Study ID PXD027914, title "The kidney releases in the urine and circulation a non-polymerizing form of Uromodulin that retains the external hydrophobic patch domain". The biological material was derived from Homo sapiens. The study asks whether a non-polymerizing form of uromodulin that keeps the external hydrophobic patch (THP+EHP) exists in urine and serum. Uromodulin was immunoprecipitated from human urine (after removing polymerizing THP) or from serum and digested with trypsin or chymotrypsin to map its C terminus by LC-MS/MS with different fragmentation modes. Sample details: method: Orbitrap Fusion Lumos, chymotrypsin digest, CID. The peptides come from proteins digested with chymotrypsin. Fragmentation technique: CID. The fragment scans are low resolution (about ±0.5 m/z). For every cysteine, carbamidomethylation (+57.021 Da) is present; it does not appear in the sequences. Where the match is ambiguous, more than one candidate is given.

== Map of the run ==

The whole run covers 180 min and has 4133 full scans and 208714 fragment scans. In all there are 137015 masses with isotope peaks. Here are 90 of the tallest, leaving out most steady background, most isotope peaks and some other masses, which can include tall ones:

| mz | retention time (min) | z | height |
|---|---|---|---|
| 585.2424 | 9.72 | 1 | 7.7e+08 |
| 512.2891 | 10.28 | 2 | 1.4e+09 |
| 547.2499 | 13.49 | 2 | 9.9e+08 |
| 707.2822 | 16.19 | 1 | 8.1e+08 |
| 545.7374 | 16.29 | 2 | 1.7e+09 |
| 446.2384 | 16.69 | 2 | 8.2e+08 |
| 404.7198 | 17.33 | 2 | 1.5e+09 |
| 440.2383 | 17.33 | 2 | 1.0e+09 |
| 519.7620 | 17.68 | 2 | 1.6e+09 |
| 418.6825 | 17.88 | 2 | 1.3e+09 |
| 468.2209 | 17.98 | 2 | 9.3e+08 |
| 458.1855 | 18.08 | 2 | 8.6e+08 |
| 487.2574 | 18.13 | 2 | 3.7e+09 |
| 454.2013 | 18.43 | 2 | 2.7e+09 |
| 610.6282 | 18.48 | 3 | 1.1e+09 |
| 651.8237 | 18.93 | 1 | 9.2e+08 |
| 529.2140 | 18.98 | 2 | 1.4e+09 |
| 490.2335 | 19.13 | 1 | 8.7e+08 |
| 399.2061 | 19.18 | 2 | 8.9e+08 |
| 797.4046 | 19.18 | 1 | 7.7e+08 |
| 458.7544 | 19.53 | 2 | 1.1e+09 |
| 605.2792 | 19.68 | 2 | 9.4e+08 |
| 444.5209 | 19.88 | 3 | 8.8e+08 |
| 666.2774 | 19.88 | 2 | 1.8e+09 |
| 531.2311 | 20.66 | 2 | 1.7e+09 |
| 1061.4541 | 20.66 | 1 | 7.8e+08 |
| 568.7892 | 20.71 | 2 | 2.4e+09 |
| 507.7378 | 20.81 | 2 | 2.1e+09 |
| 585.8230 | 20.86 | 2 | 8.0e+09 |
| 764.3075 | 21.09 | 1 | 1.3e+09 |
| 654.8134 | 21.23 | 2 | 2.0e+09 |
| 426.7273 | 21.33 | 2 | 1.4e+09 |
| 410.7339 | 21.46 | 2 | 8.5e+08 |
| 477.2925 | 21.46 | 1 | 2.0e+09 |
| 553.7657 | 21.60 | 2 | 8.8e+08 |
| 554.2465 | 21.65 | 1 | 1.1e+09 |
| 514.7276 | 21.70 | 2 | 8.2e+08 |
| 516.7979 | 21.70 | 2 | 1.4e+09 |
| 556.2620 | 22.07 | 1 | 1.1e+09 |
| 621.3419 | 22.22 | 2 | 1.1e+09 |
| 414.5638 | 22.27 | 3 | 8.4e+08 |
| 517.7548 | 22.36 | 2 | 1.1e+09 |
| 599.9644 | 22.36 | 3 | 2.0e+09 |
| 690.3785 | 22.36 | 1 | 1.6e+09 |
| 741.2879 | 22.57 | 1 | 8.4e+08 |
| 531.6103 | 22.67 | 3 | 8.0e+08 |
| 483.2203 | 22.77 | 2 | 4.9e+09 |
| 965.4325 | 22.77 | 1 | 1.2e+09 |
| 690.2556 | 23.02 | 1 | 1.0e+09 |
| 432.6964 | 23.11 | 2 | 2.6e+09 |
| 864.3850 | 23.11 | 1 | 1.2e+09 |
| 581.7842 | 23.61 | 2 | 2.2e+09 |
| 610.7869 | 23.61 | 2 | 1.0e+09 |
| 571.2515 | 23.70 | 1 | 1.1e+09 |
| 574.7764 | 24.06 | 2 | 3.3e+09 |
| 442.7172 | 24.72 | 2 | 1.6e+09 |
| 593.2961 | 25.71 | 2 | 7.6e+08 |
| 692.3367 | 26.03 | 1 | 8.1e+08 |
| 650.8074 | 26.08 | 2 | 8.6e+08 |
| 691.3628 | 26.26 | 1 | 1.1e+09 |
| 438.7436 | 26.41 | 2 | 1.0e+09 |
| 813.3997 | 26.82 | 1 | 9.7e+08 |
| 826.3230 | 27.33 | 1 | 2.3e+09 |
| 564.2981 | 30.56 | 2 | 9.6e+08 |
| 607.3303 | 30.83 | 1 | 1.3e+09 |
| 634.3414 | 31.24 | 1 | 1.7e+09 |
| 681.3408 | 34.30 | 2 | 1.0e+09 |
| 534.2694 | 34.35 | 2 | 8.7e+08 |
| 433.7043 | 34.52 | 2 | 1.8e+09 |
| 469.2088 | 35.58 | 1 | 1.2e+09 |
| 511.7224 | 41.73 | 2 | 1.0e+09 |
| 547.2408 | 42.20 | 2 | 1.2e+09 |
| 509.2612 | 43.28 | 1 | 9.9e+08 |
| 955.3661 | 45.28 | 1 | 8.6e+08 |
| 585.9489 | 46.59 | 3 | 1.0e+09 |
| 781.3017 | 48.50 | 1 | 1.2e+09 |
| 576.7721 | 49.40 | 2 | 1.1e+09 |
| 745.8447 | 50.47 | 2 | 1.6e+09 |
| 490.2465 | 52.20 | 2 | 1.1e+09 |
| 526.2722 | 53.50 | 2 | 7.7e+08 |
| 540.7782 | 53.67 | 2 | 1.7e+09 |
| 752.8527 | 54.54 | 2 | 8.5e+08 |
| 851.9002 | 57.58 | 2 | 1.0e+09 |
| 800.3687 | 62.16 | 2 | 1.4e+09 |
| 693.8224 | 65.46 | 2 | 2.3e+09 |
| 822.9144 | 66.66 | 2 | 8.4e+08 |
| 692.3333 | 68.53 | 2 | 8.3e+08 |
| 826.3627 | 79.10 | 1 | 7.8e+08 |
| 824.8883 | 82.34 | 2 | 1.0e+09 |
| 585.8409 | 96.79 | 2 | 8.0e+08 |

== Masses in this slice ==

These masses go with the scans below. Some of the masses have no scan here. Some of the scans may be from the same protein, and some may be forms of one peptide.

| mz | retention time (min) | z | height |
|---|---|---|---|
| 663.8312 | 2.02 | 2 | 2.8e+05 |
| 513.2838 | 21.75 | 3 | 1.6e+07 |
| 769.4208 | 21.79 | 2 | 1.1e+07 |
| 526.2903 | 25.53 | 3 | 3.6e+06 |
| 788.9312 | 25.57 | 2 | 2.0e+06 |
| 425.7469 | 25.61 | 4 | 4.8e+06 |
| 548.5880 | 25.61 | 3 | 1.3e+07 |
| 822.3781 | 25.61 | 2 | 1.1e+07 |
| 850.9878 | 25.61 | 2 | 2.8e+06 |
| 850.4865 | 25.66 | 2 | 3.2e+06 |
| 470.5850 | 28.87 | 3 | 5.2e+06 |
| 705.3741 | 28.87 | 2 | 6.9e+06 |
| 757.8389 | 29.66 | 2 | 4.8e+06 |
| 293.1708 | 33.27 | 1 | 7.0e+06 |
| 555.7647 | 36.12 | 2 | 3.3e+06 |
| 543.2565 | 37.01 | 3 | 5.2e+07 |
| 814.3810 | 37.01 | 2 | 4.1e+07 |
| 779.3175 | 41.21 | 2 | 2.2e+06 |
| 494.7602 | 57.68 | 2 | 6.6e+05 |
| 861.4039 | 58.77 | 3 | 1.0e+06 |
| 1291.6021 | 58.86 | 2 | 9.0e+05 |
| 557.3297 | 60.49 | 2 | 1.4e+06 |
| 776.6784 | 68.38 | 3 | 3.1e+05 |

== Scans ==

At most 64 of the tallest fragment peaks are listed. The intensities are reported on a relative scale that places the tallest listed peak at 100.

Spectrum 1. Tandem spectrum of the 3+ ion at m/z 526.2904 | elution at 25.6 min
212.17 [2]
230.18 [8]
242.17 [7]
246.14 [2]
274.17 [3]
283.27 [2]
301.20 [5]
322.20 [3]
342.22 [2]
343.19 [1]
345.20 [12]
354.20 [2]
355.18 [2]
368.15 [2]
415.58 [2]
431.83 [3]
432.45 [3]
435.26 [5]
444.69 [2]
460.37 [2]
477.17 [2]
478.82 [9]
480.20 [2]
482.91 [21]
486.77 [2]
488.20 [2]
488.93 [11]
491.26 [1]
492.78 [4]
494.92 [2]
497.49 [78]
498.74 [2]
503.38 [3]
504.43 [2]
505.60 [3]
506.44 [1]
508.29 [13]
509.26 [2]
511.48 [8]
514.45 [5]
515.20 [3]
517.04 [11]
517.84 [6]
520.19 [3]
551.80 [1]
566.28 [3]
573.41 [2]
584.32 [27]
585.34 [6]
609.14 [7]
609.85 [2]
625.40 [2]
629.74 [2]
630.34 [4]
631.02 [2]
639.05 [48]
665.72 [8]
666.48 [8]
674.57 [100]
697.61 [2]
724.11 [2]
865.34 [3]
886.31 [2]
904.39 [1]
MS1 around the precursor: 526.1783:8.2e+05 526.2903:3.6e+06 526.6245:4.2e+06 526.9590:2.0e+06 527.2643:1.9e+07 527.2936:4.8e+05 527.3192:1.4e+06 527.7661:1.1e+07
Peptide call: TKAPADLRGVAHNNL
Certainty: very strong
Other possibilities: -
Marked peaks: 246.14 is y2 | 639.05 is y12^2 | 674.57 is y13^2 | 230.18 is b2 | 301.20 is b3 | 584.32 is b6 | 666.48 is b13^2 | 482.91 is b14^3 | 480.20 is y4-17 | 212.17 is b2-18 | 566.28 is b6-18 | 497.49 is y9^2 or y4 | 585.34 is b6 iso1

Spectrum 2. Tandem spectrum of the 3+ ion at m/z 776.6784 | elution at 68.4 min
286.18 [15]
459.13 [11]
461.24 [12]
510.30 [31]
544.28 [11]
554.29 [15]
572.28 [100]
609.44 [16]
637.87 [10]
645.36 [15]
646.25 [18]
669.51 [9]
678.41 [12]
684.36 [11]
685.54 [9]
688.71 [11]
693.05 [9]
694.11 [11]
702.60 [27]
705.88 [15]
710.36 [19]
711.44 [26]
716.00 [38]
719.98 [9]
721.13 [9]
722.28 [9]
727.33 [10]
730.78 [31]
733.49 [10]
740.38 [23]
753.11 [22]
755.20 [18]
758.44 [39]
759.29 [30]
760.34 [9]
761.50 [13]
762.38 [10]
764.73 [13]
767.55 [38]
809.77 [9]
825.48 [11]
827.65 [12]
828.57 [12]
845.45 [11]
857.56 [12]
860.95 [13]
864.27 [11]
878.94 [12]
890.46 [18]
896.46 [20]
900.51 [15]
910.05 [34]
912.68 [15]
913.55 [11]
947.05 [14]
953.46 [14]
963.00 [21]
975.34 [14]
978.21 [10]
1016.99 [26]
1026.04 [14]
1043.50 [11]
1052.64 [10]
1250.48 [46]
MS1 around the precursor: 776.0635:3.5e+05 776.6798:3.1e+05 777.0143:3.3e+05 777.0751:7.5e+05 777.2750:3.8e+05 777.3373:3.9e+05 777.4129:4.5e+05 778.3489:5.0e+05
Peptide call: unassigned

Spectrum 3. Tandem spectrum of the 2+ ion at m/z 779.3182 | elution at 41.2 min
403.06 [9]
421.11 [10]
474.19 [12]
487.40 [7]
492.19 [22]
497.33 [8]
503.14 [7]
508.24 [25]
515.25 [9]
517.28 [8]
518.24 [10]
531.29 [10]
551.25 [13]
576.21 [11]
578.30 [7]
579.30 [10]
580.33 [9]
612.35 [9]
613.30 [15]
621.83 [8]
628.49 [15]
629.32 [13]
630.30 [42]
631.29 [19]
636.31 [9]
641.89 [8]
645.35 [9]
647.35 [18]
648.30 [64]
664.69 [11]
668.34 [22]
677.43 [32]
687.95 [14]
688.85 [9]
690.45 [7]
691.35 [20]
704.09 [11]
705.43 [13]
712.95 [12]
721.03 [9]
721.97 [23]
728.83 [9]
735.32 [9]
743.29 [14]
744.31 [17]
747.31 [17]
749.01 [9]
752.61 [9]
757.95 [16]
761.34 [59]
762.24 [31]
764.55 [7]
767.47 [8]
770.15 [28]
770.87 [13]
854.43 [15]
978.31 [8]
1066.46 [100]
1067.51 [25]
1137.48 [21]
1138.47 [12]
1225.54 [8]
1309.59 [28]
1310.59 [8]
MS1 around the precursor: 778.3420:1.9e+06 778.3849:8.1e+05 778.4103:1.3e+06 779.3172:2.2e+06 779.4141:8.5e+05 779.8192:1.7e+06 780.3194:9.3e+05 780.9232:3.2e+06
Peptide call: TM(ox)GDAPDYDRSQW
Certainty: very strong
Other possibilities: -
Marked peaks: 576.21 is y4 | 691.35 is y5 | 854.43 is y6 | 1066.46 is y8 | 1137.48 is y9 | 1309.59 is y11 | 728.83 is y12^2 | 421.11 is b4 | 492.19 is b5 | 1225.54 is b11 | 677.43 is b12^2 | 403.06 is b4-18 | 474.19 is b5-18 | 1067.51 is y8 iso1 | 1310.59 is y11 iso1

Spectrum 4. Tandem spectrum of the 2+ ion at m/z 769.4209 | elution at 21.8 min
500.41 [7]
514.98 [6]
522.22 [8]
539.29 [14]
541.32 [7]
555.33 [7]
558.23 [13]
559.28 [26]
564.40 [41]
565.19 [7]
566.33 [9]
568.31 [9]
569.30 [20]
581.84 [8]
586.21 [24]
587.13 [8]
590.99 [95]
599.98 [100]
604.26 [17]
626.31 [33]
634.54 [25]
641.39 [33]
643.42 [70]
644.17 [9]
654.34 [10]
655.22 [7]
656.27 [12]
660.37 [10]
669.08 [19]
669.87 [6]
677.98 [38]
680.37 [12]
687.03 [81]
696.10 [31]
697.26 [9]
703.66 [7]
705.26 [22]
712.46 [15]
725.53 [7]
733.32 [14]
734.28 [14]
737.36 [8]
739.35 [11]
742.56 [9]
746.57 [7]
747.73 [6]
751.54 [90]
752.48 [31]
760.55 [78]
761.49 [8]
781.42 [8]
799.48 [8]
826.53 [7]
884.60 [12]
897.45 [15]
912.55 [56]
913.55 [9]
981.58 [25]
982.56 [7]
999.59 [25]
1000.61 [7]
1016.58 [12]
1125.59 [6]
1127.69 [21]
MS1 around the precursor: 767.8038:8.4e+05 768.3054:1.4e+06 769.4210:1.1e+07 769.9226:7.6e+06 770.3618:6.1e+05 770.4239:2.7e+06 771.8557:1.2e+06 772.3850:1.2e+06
Peptide call: KQRVEASISKASSF
Certainty: very strong
Other possibilities: -
Marked peaks: 539.29 is y5 | 626.31 is y6 | 739.35 is y7 | 826.53 is y8 | 897.45 is y9 | 1125.59 is y11 | 641.39 is b5 | 712.46 is b6 | 799.48 is b7 | 912.55 is b8 | 999.59 is b9 | 1127.69 is b10 | 564.40 is b10^2 | 599.98 is b11^2 | 643.42 is b12^2 | 687.03 is b13^2 | 522.22 is y5-17 | 781.42 is b7-18 | 981.58 is b9-18 | 884.60 is a8 | 760.55 is parent-18^2 | 913.55 is b8 iso1 | 1000.61 is b9 iso1

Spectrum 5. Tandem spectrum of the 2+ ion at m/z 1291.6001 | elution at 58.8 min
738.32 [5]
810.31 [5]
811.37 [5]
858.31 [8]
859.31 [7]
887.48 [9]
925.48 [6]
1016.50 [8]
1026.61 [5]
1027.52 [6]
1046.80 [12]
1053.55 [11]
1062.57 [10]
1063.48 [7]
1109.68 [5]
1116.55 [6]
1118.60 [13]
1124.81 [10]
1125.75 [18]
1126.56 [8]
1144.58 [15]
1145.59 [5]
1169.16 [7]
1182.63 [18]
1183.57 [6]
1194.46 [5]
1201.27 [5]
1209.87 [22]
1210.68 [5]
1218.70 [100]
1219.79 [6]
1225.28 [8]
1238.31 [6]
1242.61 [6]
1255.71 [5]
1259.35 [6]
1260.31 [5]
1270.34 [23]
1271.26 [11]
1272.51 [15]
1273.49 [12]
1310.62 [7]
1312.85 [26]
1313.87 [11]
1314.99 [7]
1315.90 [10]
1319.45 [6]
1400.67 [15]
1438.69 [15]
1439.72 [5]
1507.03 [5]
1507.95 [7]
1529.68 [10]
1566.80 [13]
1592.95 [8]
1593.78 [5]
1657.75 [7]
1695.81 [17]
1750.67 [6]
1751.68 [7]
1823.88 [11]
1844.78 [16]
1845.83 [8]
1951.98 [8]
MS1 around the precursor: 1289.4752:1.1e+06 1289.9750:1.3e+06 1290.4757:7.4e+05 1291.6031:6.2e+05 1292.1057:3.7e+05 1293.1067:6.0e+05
Peptide call: SLPELEQQQEQQQEQQQEQVQ
Certainty: strong
Other possibilities: -
Marked peaks: 887.48 is y7 | 1016.50 is y8 | 1144.58 is y9 | 1272.51 is y10 | 1400.67 is y11 | 1529.68 is y12 | 1657.75 is y13 | 925.48 is b8 | 1053.55 is b9 | 1182.63 is b10 | 1310.62 is b11 | 1438.69 is b12 | 1566.80 is b13 | 1695.81 is b14 | 1823.88 is b15 | 1951.98 is b16 | 1218.70 is b20^2 | 1255.71 is y10-17 | 1145.59 is y9 iso1 | 1183.57 is b10 iso1 | 1273.49 is y10 iso1 | 1439.72 is b12 iso1

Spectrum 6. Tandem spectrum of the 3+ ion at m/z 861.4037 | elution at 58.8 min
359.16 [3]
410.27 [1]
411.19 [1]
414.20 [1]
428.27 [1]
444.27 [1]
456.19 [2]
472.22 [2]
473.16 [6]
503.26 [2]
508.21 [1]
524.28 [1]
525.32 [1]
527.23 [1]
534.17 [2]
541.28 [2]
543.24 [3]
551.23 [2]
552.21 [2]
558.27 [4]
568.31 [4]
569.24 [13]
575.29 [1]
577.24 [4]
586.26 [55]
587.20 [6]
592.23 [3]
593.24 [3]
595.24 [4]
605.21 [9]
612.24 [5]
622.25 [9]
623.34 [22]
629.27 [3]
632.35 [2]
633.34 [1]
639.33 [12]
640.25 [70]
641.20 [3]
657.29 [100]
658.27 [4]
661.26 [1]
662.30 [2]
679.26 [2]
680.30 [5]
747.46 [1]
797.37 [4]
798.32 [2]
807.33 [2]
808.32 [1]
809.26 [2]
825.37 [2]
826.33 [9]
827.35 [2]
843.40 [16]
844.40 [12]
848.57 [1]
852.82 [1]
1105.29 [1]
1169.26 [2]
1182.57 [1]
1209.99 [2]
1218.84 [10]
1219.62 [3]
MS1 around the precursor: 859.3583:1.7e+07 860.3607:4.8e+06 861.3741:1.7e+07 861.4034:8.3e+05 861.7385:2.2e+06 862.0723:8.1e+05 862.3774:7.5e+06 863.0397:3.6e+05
Peptide call: SLPELEQQQEQQQEQQQEQVQ
Certainty: weak
Other possibilities: -
Marked peaks: 503.26 is y4 | 797.37 is b7 | 1169.26 is b19^2 | 1218.84 is b20^2 | 798.32 is b7 iso1

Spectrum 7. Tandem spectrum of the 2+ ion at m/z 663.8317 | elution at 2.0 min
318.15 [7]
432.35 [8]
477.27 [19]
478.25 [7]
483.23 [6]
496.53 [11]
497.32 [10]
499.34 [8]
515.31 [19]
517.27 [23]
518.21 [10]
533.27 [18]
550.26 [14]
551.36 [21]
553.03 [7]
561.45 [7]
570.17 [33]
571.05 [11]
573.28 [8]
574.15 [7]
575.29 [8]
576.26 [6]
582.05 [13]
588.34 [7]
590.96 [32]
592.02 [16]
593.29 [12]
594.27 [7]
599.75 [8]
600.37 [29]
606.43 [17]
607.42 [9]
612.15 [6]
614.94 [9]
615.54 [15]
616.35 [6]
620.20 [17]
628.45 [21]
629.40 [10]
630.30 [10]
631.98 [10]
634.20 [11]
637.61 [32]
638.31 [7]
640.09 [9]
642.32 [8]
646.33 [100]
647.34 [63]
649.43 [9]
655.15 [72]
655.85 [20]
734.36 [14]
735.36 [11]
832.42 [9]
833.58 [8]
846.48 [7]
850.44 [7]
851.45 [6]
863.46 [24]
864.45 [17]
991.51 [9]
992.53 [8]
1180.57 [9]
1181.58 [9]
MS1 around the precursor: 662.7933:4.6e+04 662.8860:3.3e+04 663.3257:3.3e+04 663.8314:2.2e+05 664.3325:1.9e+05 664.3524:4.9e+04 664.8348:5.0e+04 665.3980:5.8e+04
Peptide call: STFKEKESQDK
Certainty: very strong
Other possibilities: -
Marked peaks: 477.27 is y4 | 606.43 is y5 | 734.36 is y6 | 863.46 is y7 | 432.35 is y7^2 | 991.51 is y8 | 496.53 is y8^2 | 570.17 is y9^2 | 593.29 is b5 | 850.44 is b7 | 1180.57 is b10 | 590.96 is b10^2 | 588.34 is y5-18 | 846.48 is y7-17 | 318.15 is b3-18 | 575.29 is b5-18 | 832.42 is b7-18 | 655.15 is parent-18^2 | 478.25 is y4 iso1 | 607.42 is y5 iso1 | 864.45 is y7 iso1

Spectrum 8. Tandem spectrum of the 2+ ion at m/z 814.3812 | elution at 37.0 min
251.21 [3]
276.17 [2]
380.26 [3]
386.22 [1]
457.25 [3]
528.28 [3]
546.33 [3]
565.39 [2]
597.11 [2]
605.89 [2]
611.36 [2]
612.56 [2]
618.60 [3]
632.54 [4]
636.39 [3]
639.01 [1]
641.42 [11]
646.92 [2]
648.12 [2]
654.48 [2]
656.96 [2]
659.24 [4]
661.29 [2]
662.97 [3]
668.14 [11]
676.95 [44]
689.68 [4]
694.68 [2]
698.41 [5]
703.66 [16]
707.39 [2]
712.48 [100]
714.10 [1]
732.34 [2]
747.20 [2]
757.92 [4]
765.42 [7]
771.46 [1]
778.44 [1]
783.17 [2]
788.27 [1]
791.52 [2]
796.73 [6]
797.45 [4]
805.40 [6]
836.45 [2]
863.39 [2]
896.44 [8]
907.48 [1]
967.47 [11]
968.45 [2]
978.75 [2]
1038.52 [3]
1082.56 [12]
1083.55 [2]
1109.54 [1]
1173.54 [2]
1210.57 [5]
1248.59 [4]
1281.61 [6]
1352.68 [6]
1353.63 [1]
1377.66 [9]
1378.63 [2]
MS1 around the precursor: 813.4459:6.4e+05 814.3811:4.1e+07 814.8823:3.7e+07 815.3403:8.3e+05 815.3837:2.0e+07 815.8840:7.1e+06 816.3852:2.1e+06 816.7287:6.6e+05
Peptide call: LHEGKAEMADQAAAW
Certainty: very strong
Other possibilities: -
Marked peaks: 276.17 is y2 | 546.33 is y5 | 661.29 is y6 | 863.39 is y8 | 1248.59 is y12 | 1377.66 is y13 | 757.92 is y14^2 | 251.21 is b2 | 380.26 is b3 | 636.39 is b6 | 765.42 is b7 | 896.44 is b8 | 967.47 is b9 | 1082.56 is b10 | 1210.57 is b11 | 1281.61 is b12 | 641.42 is b12^2 | 1352.68 is b13 | 676.95 is b13^2 | 712.48 is b14^2 | 528.28 is y5-18 | 805.40 is parent-18^2 | 968.45 is b9 iso1 | 1083.55 is b10 iso1 | 1353.63 is b13 iso1 | 1378.63 is y13 iso1

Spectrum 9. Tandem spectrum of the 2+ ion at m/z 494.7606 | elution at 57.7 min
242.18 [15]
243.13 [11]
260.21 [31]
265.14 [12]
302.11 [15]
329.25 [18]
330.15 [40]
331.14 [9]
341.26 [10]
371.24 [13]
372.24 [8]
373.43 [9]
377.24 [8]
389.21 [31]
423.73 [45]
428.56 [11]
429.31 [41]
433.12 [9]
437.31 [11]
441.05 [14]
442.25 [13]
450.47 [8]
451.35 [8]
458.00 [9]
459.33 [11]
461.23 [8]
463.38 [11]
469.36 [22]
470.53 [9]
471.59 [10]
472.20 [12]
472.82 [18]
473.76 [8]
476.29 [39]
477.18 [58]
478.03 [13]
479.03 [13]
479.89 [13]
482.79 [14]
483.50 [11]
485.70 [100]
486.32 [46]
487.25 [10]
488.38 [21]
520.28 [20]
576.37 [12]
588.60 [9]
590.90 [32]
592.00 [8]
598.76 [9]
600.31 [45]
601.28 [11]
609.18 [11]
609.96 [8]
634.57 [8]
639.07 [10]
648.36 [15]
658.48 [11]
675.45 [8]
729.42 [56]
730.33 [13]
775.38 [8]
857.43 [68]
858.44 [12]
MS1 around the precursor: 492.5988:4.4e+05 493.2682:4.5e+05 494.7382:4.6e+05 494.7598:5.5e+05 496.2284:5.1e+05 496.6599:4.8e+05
Peptide call: LVQQMEQL
Certainty: very strong
Other possibilities: -
Marked peaks: 260.21 is y2 | 389.21 is y3 | 520.28 is y4 | 648.36 is y5 | 341.26 is b3 | 469.36 is b4 | 600.31 is b5 | 729.42 is b6 | 857.43 is b7 | 242.18 is y2-18 | 371.24 is y3-18 | 485.70 is parent-18^2 | 470.53 is b4 iso1 | 601.28 is b5 iso1 | 730.33 is b6 iso1

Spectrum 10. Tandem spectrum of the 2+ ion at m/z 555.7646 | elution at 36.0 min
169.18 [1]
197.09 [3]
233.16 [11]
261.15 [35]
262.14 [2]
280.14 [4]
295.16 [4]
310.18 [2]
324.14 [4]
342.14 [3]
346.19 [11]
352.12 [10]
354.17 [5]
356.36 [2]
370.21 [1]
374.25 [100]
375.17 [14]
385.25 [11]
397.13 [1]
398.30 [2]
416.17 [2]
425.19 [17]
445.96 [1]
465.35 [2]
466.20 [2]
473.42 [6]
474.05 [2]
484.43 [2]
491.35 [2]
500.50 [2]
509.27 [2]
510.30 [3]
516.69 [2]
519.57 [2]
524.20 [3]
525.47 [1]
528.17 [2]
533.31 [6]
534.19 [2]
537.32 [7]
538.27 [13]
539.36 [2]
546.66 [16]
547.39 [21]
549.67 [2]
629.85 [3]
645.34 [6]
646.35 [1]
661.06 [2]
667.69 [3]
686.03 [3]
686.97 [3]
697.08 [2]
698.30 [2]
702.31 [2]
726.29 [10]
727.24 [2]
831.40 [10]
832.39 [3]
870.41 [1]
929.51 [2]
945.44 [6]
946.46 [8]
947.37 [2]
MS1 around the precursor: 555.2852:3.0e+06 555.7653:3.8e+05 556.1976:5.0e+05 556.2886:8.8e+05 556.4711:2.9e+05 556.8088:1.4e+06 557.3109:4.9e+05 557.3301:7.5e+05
Peptide call: RVEPYGENF
Certainty: very strong
Other possibilities: -
Marked peaks: 280.14 is y2 | 726.29 is y6 | 385.25 is b3 | 645.34 is b5 | 831.40 is b7 | 945.44 is b8 | 546.66 is parent-18^2 | 646.35 is b5 iso1 | 727.24 is y6 iso1 | 832.39 is b7 iso1

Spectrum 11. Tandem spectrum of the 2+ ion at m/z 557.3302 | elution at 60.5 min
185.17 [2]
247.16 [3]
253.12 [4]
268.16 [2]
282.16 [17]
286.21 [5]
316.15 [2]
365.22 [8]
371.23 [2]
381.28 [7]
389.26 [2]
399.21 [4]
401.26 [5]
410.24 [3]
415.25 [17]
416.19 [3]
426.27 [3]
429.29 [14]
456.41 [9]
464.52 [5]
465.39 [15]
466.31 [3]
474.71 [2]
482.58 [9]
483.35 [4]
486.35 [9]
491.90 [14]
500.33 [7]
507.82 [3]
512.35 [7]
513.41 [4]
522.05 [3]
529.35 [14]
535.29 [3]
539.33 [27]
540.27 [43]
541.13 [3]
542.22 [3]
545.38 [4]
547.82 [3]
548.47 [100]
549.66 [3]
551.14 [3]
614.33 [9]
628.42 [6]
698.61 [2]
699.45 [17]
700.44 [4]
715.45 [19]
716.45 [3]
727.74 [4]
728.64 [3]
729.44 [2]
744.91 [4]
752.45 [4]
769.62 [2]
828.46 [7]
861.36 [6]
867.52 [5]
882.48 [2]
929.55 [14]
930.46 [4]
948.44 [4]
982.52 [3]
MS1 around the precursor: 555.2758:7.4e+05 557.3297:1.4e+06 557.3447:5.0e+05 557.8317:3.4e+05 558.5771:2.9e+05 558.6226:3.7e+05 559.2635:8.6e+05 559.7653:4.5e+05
Peptide call: ALTLTKAPADL
Certainty: very strong
Other possibilities: -
Marked peaks: 247.16 is y2 | 415.25 is y4 | 486.35 is y5 | 614.33 is y6 | 715.45 is y7 | 828.46 is y8 | 929.55 is y9 | 465.39 is y9^2 | 185.17 is b2 | 286.21 is b3 | 399.21 is b4 | 500.33 is b5 | 628.42 is b6 | 699.45 is b7 | 867.52 is b9 | 982.52 is b10 | 491.90 is b10^2 | 456.41 is y9-18^2 | 268.16 is b3-18 | 381.28 is b4-18 | 371.23 is a4 | 548.47 is parent-18^2 | 416.19 is y4 iso1 | 700.44 is b7 iso1 | 716.45 is y7 iso1 | 930.46 is y9 iso1

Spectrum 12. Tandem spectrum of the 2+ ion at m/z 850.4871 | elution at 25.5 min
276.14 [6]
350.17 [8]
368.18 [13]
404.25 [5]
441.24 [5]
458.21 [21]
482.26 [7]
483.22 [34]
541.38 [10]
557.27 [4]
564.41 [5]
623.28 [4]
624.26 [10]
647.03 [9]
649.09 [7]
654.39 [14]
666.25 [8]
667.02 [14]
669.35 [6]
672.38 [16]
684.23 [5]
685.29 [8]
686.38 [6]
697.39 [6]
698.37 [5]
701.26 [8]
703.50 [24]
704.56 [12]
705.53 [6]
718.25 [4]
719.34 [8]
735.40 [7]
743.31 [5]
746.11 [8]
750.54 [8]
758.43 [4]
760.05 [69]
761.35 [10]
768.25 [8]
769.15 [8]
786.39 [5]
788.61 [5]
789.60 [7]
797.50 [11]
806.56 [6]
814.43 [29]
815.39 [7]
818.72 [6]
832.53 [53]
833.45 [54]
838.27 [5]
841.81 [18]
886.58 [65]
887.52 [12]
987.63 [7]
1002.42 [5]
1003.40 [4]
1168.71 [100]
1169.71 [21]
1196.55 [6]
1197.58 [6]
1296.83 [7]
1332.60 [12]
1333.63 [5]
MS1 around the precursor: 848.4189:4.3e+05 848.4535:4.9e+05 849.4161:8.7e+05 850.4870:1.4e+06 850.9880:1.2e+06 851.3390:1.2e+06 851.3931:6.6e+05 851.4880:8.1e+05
Peptide call: FQQKPGQPPKRLIY
Certainty: very strong
Other possibilities: -
Marked peaks: 564.41 is y4 | 789.60 is y6 | 886.58 is y7 | 1168.71 is y10 | 1296.83 is y11 | 649.09 is y11^2 | 276.14 is b2 | 404.25 is b3 | 814.43 is b7 | 647.03 is b11^2 | 703.50 is b12^2 | 760.05 is b13^2 | 669.35 is b6-17 | 797.50 is b7-17 | 841.81 is parent-18^2 | 815.39 is b7 iso1 | 887.52 is y7 iso1 | 1169.71 is y10 iso1

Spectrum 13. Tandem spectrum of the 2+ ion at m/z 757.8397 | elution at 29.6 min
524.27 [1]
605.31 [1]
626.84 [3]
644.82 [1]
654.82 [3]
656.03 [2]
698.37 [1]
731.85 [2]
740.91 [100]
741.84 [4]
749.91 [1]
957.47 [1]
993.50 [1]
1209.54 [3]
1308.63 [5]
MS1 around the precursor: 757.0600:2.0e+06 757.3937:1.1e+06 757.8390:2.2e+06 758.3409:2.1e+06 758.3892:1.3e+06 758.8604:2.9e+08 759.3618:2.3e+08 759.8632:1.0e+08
Peptide call: HEGKAEMADQAAAW
Certainty: weak
Other possibilities: -
Marked peaks: nothing assigned

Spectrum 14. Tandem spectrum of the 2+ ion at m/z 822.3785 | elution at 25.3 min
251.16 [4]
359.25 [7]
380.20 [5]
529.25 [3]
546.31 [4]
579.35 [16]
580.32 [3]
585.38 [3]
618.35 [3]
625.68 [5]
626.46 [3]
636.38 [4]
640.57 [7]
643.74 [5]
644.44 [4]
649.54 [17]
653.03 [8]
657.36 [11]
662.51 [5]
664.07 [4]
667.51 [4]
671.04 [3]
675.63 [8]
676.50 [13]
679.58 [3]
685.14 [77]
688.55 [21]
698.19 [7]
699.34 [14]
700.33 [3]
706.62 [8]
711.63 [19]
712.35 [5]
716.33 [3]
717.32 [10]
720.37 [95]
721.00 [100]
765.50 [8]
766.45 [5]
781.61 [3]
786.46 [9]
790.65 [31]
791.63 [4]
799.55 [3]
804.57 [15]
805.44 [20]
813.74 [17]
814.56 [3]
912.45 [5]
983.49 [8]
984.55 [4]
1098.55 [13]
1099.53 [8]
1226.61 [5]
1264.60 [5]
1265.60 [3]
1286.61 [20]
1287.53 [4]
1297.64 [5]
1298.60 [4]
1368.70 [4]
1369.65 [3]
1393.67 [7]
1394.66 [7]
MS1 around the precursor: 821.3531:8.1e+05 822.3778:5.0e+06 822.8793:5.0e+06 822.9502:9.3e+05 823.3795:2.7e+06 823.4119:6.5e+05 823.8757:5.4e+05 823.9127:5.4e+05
Relative to scan 8, the neutral mass is about 15.99 Da heavier. Recurring here: scan 8's b2, b3, b6, b7 and y5. Shifted by that mass: that scan's b8 to 912.45, b9 to 983.49, b10 to 1098.55, b11 to 1226.61, b12 to 1297.64.
Peptide call: LHEGKAEM(ox)ADQAAAW
Certainty: very strong
Other possibilities: -
Marked peaks: 546.31 is y5 | 1264.60 is y12 | 1393.67 is y13 | 251.16 is b2 | 380.20 is b3 | 636.38 is b6 | 765.50 is b7 | 912.45 is b8 | 983.49 is b9 | 1098.55 is b10 | 1226.61 is b11 | 1297.64 is b12 | 649.54 is b12^2 | 1368.70 is b13 | 685.14 is b13^2 | 720.37 is b14^2 | 529.25 is y5-17 | 644.44 is y6-17 | 688.55 is y13-18^2 | 618.35 is b6-18 | 813.74 is parent-18^2 | 984.55 is b9 iso1 | 1099.53 is b10 iso1 | 1265.60 is y12 iso1 | 1298.60 is b12 iso1 | 1369.65 is b13 iso1 | 1394.66 is y13 iso1

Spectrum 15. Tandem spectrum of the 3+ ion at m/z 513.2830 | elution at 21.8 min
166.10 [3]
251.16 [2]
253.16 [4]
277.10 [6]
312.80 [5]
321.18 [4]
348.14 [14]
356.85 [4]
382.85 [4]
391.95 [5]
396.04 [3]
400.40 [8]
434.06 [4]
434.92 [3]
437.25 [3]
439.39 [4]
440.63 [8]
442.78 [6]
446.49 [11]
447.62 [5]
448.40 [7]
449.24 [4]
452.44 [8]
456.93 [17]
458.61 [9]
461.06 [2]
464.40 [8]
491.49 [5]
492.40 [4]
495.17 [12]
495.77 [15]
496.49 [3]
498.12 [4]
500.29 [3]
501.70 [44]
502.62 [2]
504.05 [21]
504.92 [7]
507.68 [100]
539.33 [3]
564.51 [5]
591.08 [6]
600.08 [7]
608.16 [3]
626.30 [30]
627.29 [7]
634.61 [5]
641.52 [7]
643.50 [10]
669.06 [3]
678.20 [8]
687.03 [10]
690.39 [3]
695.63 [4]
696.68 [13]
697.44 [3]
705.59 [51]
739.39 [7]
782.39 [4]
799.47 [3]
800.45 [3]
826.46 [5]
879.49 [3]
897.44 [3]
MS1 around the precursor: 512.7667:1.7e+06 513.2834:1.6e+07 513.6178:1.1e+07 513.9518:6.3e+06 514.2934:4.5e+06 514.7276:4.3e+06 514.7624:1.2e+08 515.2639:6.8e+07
Same neutral mass as scan 4, at another charge and at about the same time. Shared peaks include scan 4's b7, b12^2, b13^2, y5, y6, y7, y8 and y9.
Peptide call: KQRVEASISKASSF
Certainty: very strong
Other possibilities: -
Marked peaks: 166.10 is y1 | 253.16 is y2 | 539.33 is y5 | 626.30 is y6 | 739.39 is y7 | 826.46 is y8 | 897.44 is y9 | 705.59 is y13^2 | 799.47 is b7 | 456.93 is b8^2 | 500.29 is b9^2 | 643.50 is b12^2 | 687.03 is b13^2 | 458.61 is b13^3 | 495.17 is b4-17 | 440.63 is y9-18^2 or y9-17^2 | 696.68 is y13-18^2 or y13-17^2 | 507.68 is parent-18^3 | 627.29 is y6 iso1

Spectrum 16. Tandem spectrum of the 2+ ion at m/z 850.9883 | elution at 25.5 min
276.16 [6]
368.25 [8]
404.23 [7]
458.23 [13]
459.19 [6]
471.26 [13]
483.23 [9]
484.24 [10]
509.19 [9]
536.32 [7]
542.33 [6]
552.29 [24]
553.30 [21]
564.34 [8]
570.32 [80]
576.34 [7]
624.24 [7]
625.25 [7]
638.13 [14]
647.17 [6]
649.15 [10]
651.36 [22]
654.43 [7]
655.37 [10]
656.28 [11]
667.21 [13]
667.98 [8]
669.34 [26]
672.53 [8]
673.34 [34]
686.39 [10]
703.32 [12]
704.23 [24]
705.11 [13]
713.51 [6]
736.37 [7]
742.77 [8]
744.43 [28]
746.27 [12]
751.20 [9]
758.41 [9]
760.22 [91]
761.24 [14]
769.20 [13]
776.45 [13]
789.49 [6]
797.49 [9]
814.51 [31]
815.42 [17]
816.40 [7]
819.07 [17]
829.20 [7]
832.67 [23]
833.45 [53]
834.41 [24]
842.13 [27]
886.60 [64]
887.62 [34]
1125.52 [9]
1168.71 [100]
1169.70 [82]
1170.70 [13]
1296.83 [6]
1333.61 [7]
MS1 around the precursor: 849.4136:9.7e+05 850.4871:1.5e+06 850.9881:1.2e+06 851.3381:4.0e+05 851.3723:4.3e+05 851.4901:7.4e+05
Peptide call: FQQKPGQPPKRLIY selected as M+1
Certainty: very strong
Other possibilities: -
Marked peaks: 564.34 is y4 | 789.49 is y6 | 886.60 is y7 | 536.32 is y9^2 | 1168.71 is y10 | 1296.83 is y11 | 649.15 is y11^2 | 276.16 is b2 | 404.23 is b3 | 686.39 is b6 | 814.51 is b7 | 760.22 is b13^2 | 669.34 is b6-17 | 797.49 is b7-17 | 815.42 is b7 iso1 | 887.62 is y7 iso1 | 1169.70 is y10 iso1

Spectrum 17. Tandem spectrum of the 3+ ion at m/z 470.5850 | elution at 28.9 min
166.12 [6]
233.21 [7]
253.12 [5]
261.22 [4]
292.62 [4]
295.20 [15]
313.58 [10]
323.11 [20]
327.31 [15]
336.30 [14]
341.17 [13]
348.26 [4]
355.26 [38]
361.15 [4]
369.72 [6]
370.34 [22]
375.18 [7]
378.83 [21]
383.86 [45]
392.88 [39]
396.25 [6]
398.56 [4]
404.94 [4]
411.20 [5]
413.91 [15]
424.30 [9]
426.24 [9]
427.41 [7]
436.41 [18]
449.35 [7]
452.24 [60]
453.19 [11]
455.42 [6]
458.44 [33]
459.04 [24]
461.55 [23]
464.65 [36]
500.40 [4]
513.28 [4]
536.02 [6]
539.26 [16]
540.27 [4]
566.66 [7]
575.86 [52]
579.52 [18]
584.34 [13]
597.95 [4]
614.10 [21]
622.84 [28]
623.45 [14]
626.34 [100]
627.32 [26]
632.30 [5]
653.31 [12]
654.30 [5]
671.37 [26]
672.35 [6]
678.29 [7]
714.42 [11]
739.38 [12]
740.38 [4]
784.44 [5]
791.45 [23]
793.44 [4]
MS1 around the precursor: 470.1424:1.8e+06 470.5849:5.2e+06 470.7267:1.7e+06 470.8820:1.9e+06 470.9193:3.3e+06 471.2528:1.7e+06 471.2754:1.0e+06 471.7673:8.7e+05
Relative to scan 15, this peptide measures about 128.09 Da lighter. Recurring here: that scan's y1, y2, y5, y6 and y7. Shifted by that mass, divided by the ion's charge: scan 15's b7 to 671.37 (b6 here), b8^2 to 392.88 (b7^2 here), b9^2 to 436.41 (b8^2 here), b12^2 to 579.52 (b11^2 here), b13^2 to 622.84 (b12^2 here).
Peptide call: QRVEASISKASSF
Certainty: very strong
Other possibilities: -
Marked peaks: 166.12 is y1 | 253.12 is y2 | 411.20 is y4 | 539.26 is y5 | 626.34 is y6 | 313.58 is y6^2 | 739.38 is y7 | 370.34 is y7^2 | 413.91 is y8^2 | 449.35 is y9^2 | 513.28 is b4 | 584.34 is b5 | 671.37 is b6 | 336.30 is b6^2 | 784.44 is b7 | 392.88 is b7^2 | 436.41 is b8^2 | 500.40 is b9^2 | 536.02 is b10^2 | 579.52 is b11^2 | 622.84 is b12^2 | 653.31 is b6-18 | 327.31 is b6-18^2 | 383.86 is b7-18^2 | 464.65 is parent-18^3 | 540.27 is y5 iso1 | 627.32 is y6 iso1 | 654.30 is b6-18 iso1 | 672.35 is b6 iso1 | 740.38 is y7 iso1

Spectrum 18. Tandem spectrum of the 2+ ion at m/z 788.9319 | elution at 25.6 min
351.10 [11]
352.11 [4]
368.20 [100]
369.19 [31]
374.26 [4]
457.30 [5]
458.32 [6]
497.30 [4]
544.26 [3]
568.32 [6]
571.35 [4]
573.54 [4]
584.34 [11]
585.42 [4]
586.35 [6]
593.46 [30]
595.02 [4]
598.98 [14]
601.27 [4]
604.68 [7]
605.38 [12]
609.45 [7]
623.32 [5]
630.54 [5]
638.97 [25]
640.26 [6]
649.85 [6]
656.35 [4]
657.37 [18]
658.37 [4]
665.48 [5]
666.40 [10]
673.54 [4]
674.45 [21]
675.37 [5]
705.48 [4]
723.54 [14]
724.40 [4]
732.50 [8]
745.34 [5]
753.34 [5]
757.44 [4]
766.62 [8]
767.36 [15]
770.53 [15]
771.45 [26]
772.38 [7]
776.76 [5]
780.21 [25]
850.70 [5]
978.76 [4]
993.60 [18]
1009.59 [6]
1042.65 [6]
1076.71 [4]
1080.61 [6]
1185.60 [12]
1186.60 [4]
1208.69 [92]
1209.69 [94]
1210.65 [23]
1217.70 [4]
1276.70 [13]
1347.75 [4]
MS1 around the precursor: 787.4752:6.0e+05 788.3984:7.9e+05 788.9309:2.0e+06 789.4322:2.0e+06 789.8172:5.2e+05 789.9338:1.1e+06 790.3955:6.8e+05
The same neutral mass as scan 1, at another charge and at about the same time. The peaks in common include that scan's b6, b13^2, y12^2 and y13^2.
Peptide call: TKAPADLRGVAHNNL
Certainty: very strong
Other possibilities: -
Marked peaks: 497.30 is y4 | 568.32 is y5 | 993.60 is y9 | 1276.70 is y12 | 638.97 is y12^2 | 1347.75 is y13 | 674.45 is y13^2 | 584.34 is b6 | 1009.59 is b10 | 1080.61 is b11 | 1217.70 is b12 | 666.40 is b13^2 | 723.54 is b14^2 | 780.21 is parent-18^2 | 585.42 is b6 iso1

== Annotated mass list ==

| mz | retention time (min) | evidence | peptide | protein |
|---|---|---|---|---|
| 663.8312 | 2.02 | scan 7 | STFKEKESQDK | APOA4 |
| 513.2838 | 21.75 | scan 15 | KQRVEASISKASSF | C4B |
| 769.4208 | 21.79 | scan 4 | KQRVEASISKASSF | C4B |
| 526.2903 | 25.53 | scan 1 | TKAPADLRGVAHNNL | C4B |
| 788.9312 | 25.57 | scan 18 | TKAPADLRGVAHNNL | C4B |
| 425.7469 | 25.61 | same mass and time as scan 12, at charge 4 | FQQKPGQPPKRLIY | - |
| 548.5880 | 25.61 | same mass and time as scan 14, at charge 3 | LHEGKAEM(ox)ADQAAAW | C4B |
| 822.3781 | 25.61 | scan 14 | LHEGKAEM(ox)ADQAAAW | C4B |
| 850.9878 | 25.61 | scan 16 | FQQKPGQPPKRLIY selected as M+1 | - |
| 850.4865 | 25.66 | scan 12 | FQQKPGQPPKRLIY | - |
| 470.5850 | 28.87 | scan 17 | QRVEASISKASSF | C4B |
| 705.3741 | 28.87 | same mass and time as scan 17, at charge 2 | QRVEASISKASSF | C4B |
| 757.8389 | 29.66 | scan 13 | HEGKAEMADQAAAW (uncertain) | C4B, if the peptide is right |
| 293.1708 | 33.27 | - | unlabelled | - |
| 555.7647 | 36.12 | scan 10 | RVEPYGENF | APOA4 |
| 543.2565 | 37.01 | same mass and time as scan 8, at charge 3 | LHEGKAEMADQAAAW | C4B |
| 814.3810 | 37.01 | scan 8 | LHEGKAEMADQAAAW | C4B |
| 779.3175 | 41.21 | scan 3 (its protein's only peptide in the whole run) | TM(ox)GDAPDYDRSQW | GSTM4 (or a close relative) (rests on one peptide) |
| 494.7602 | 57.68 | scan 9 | LVQQMEQL | APOA4 |
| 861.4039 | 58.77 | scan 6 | SLPELEQQQEQQQEQQQEQVQ (uncertain) | APOA4, if the peptide is right |
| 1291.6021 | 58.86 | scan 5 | SLPELEQQQEQQQEQQQEQVQ | APOA4 |
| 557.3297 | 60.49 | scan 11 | ALTLTKAPADL | C4B |
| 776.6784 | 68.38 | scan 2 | unlabelled | - |

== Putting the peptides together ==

- Scans 1, 4, 8, 11, 14, 15, 17 and 18: 5 peptides of Complement C4-B (C4B, P0C0L5). These scans cover residues 1165-1178, 1199-1217 and 1274-1288 of its 1744 residues. Scan 13 may belong here too.
- Scans 5, 7, 9 and 10: 4 peptides of Apolipoprotein A-IV (APOA4, P06727). These scans cover residues 306-314, 318-325, 356-366 and 369-389 of its 396 residues. Scan 6 may belong here too.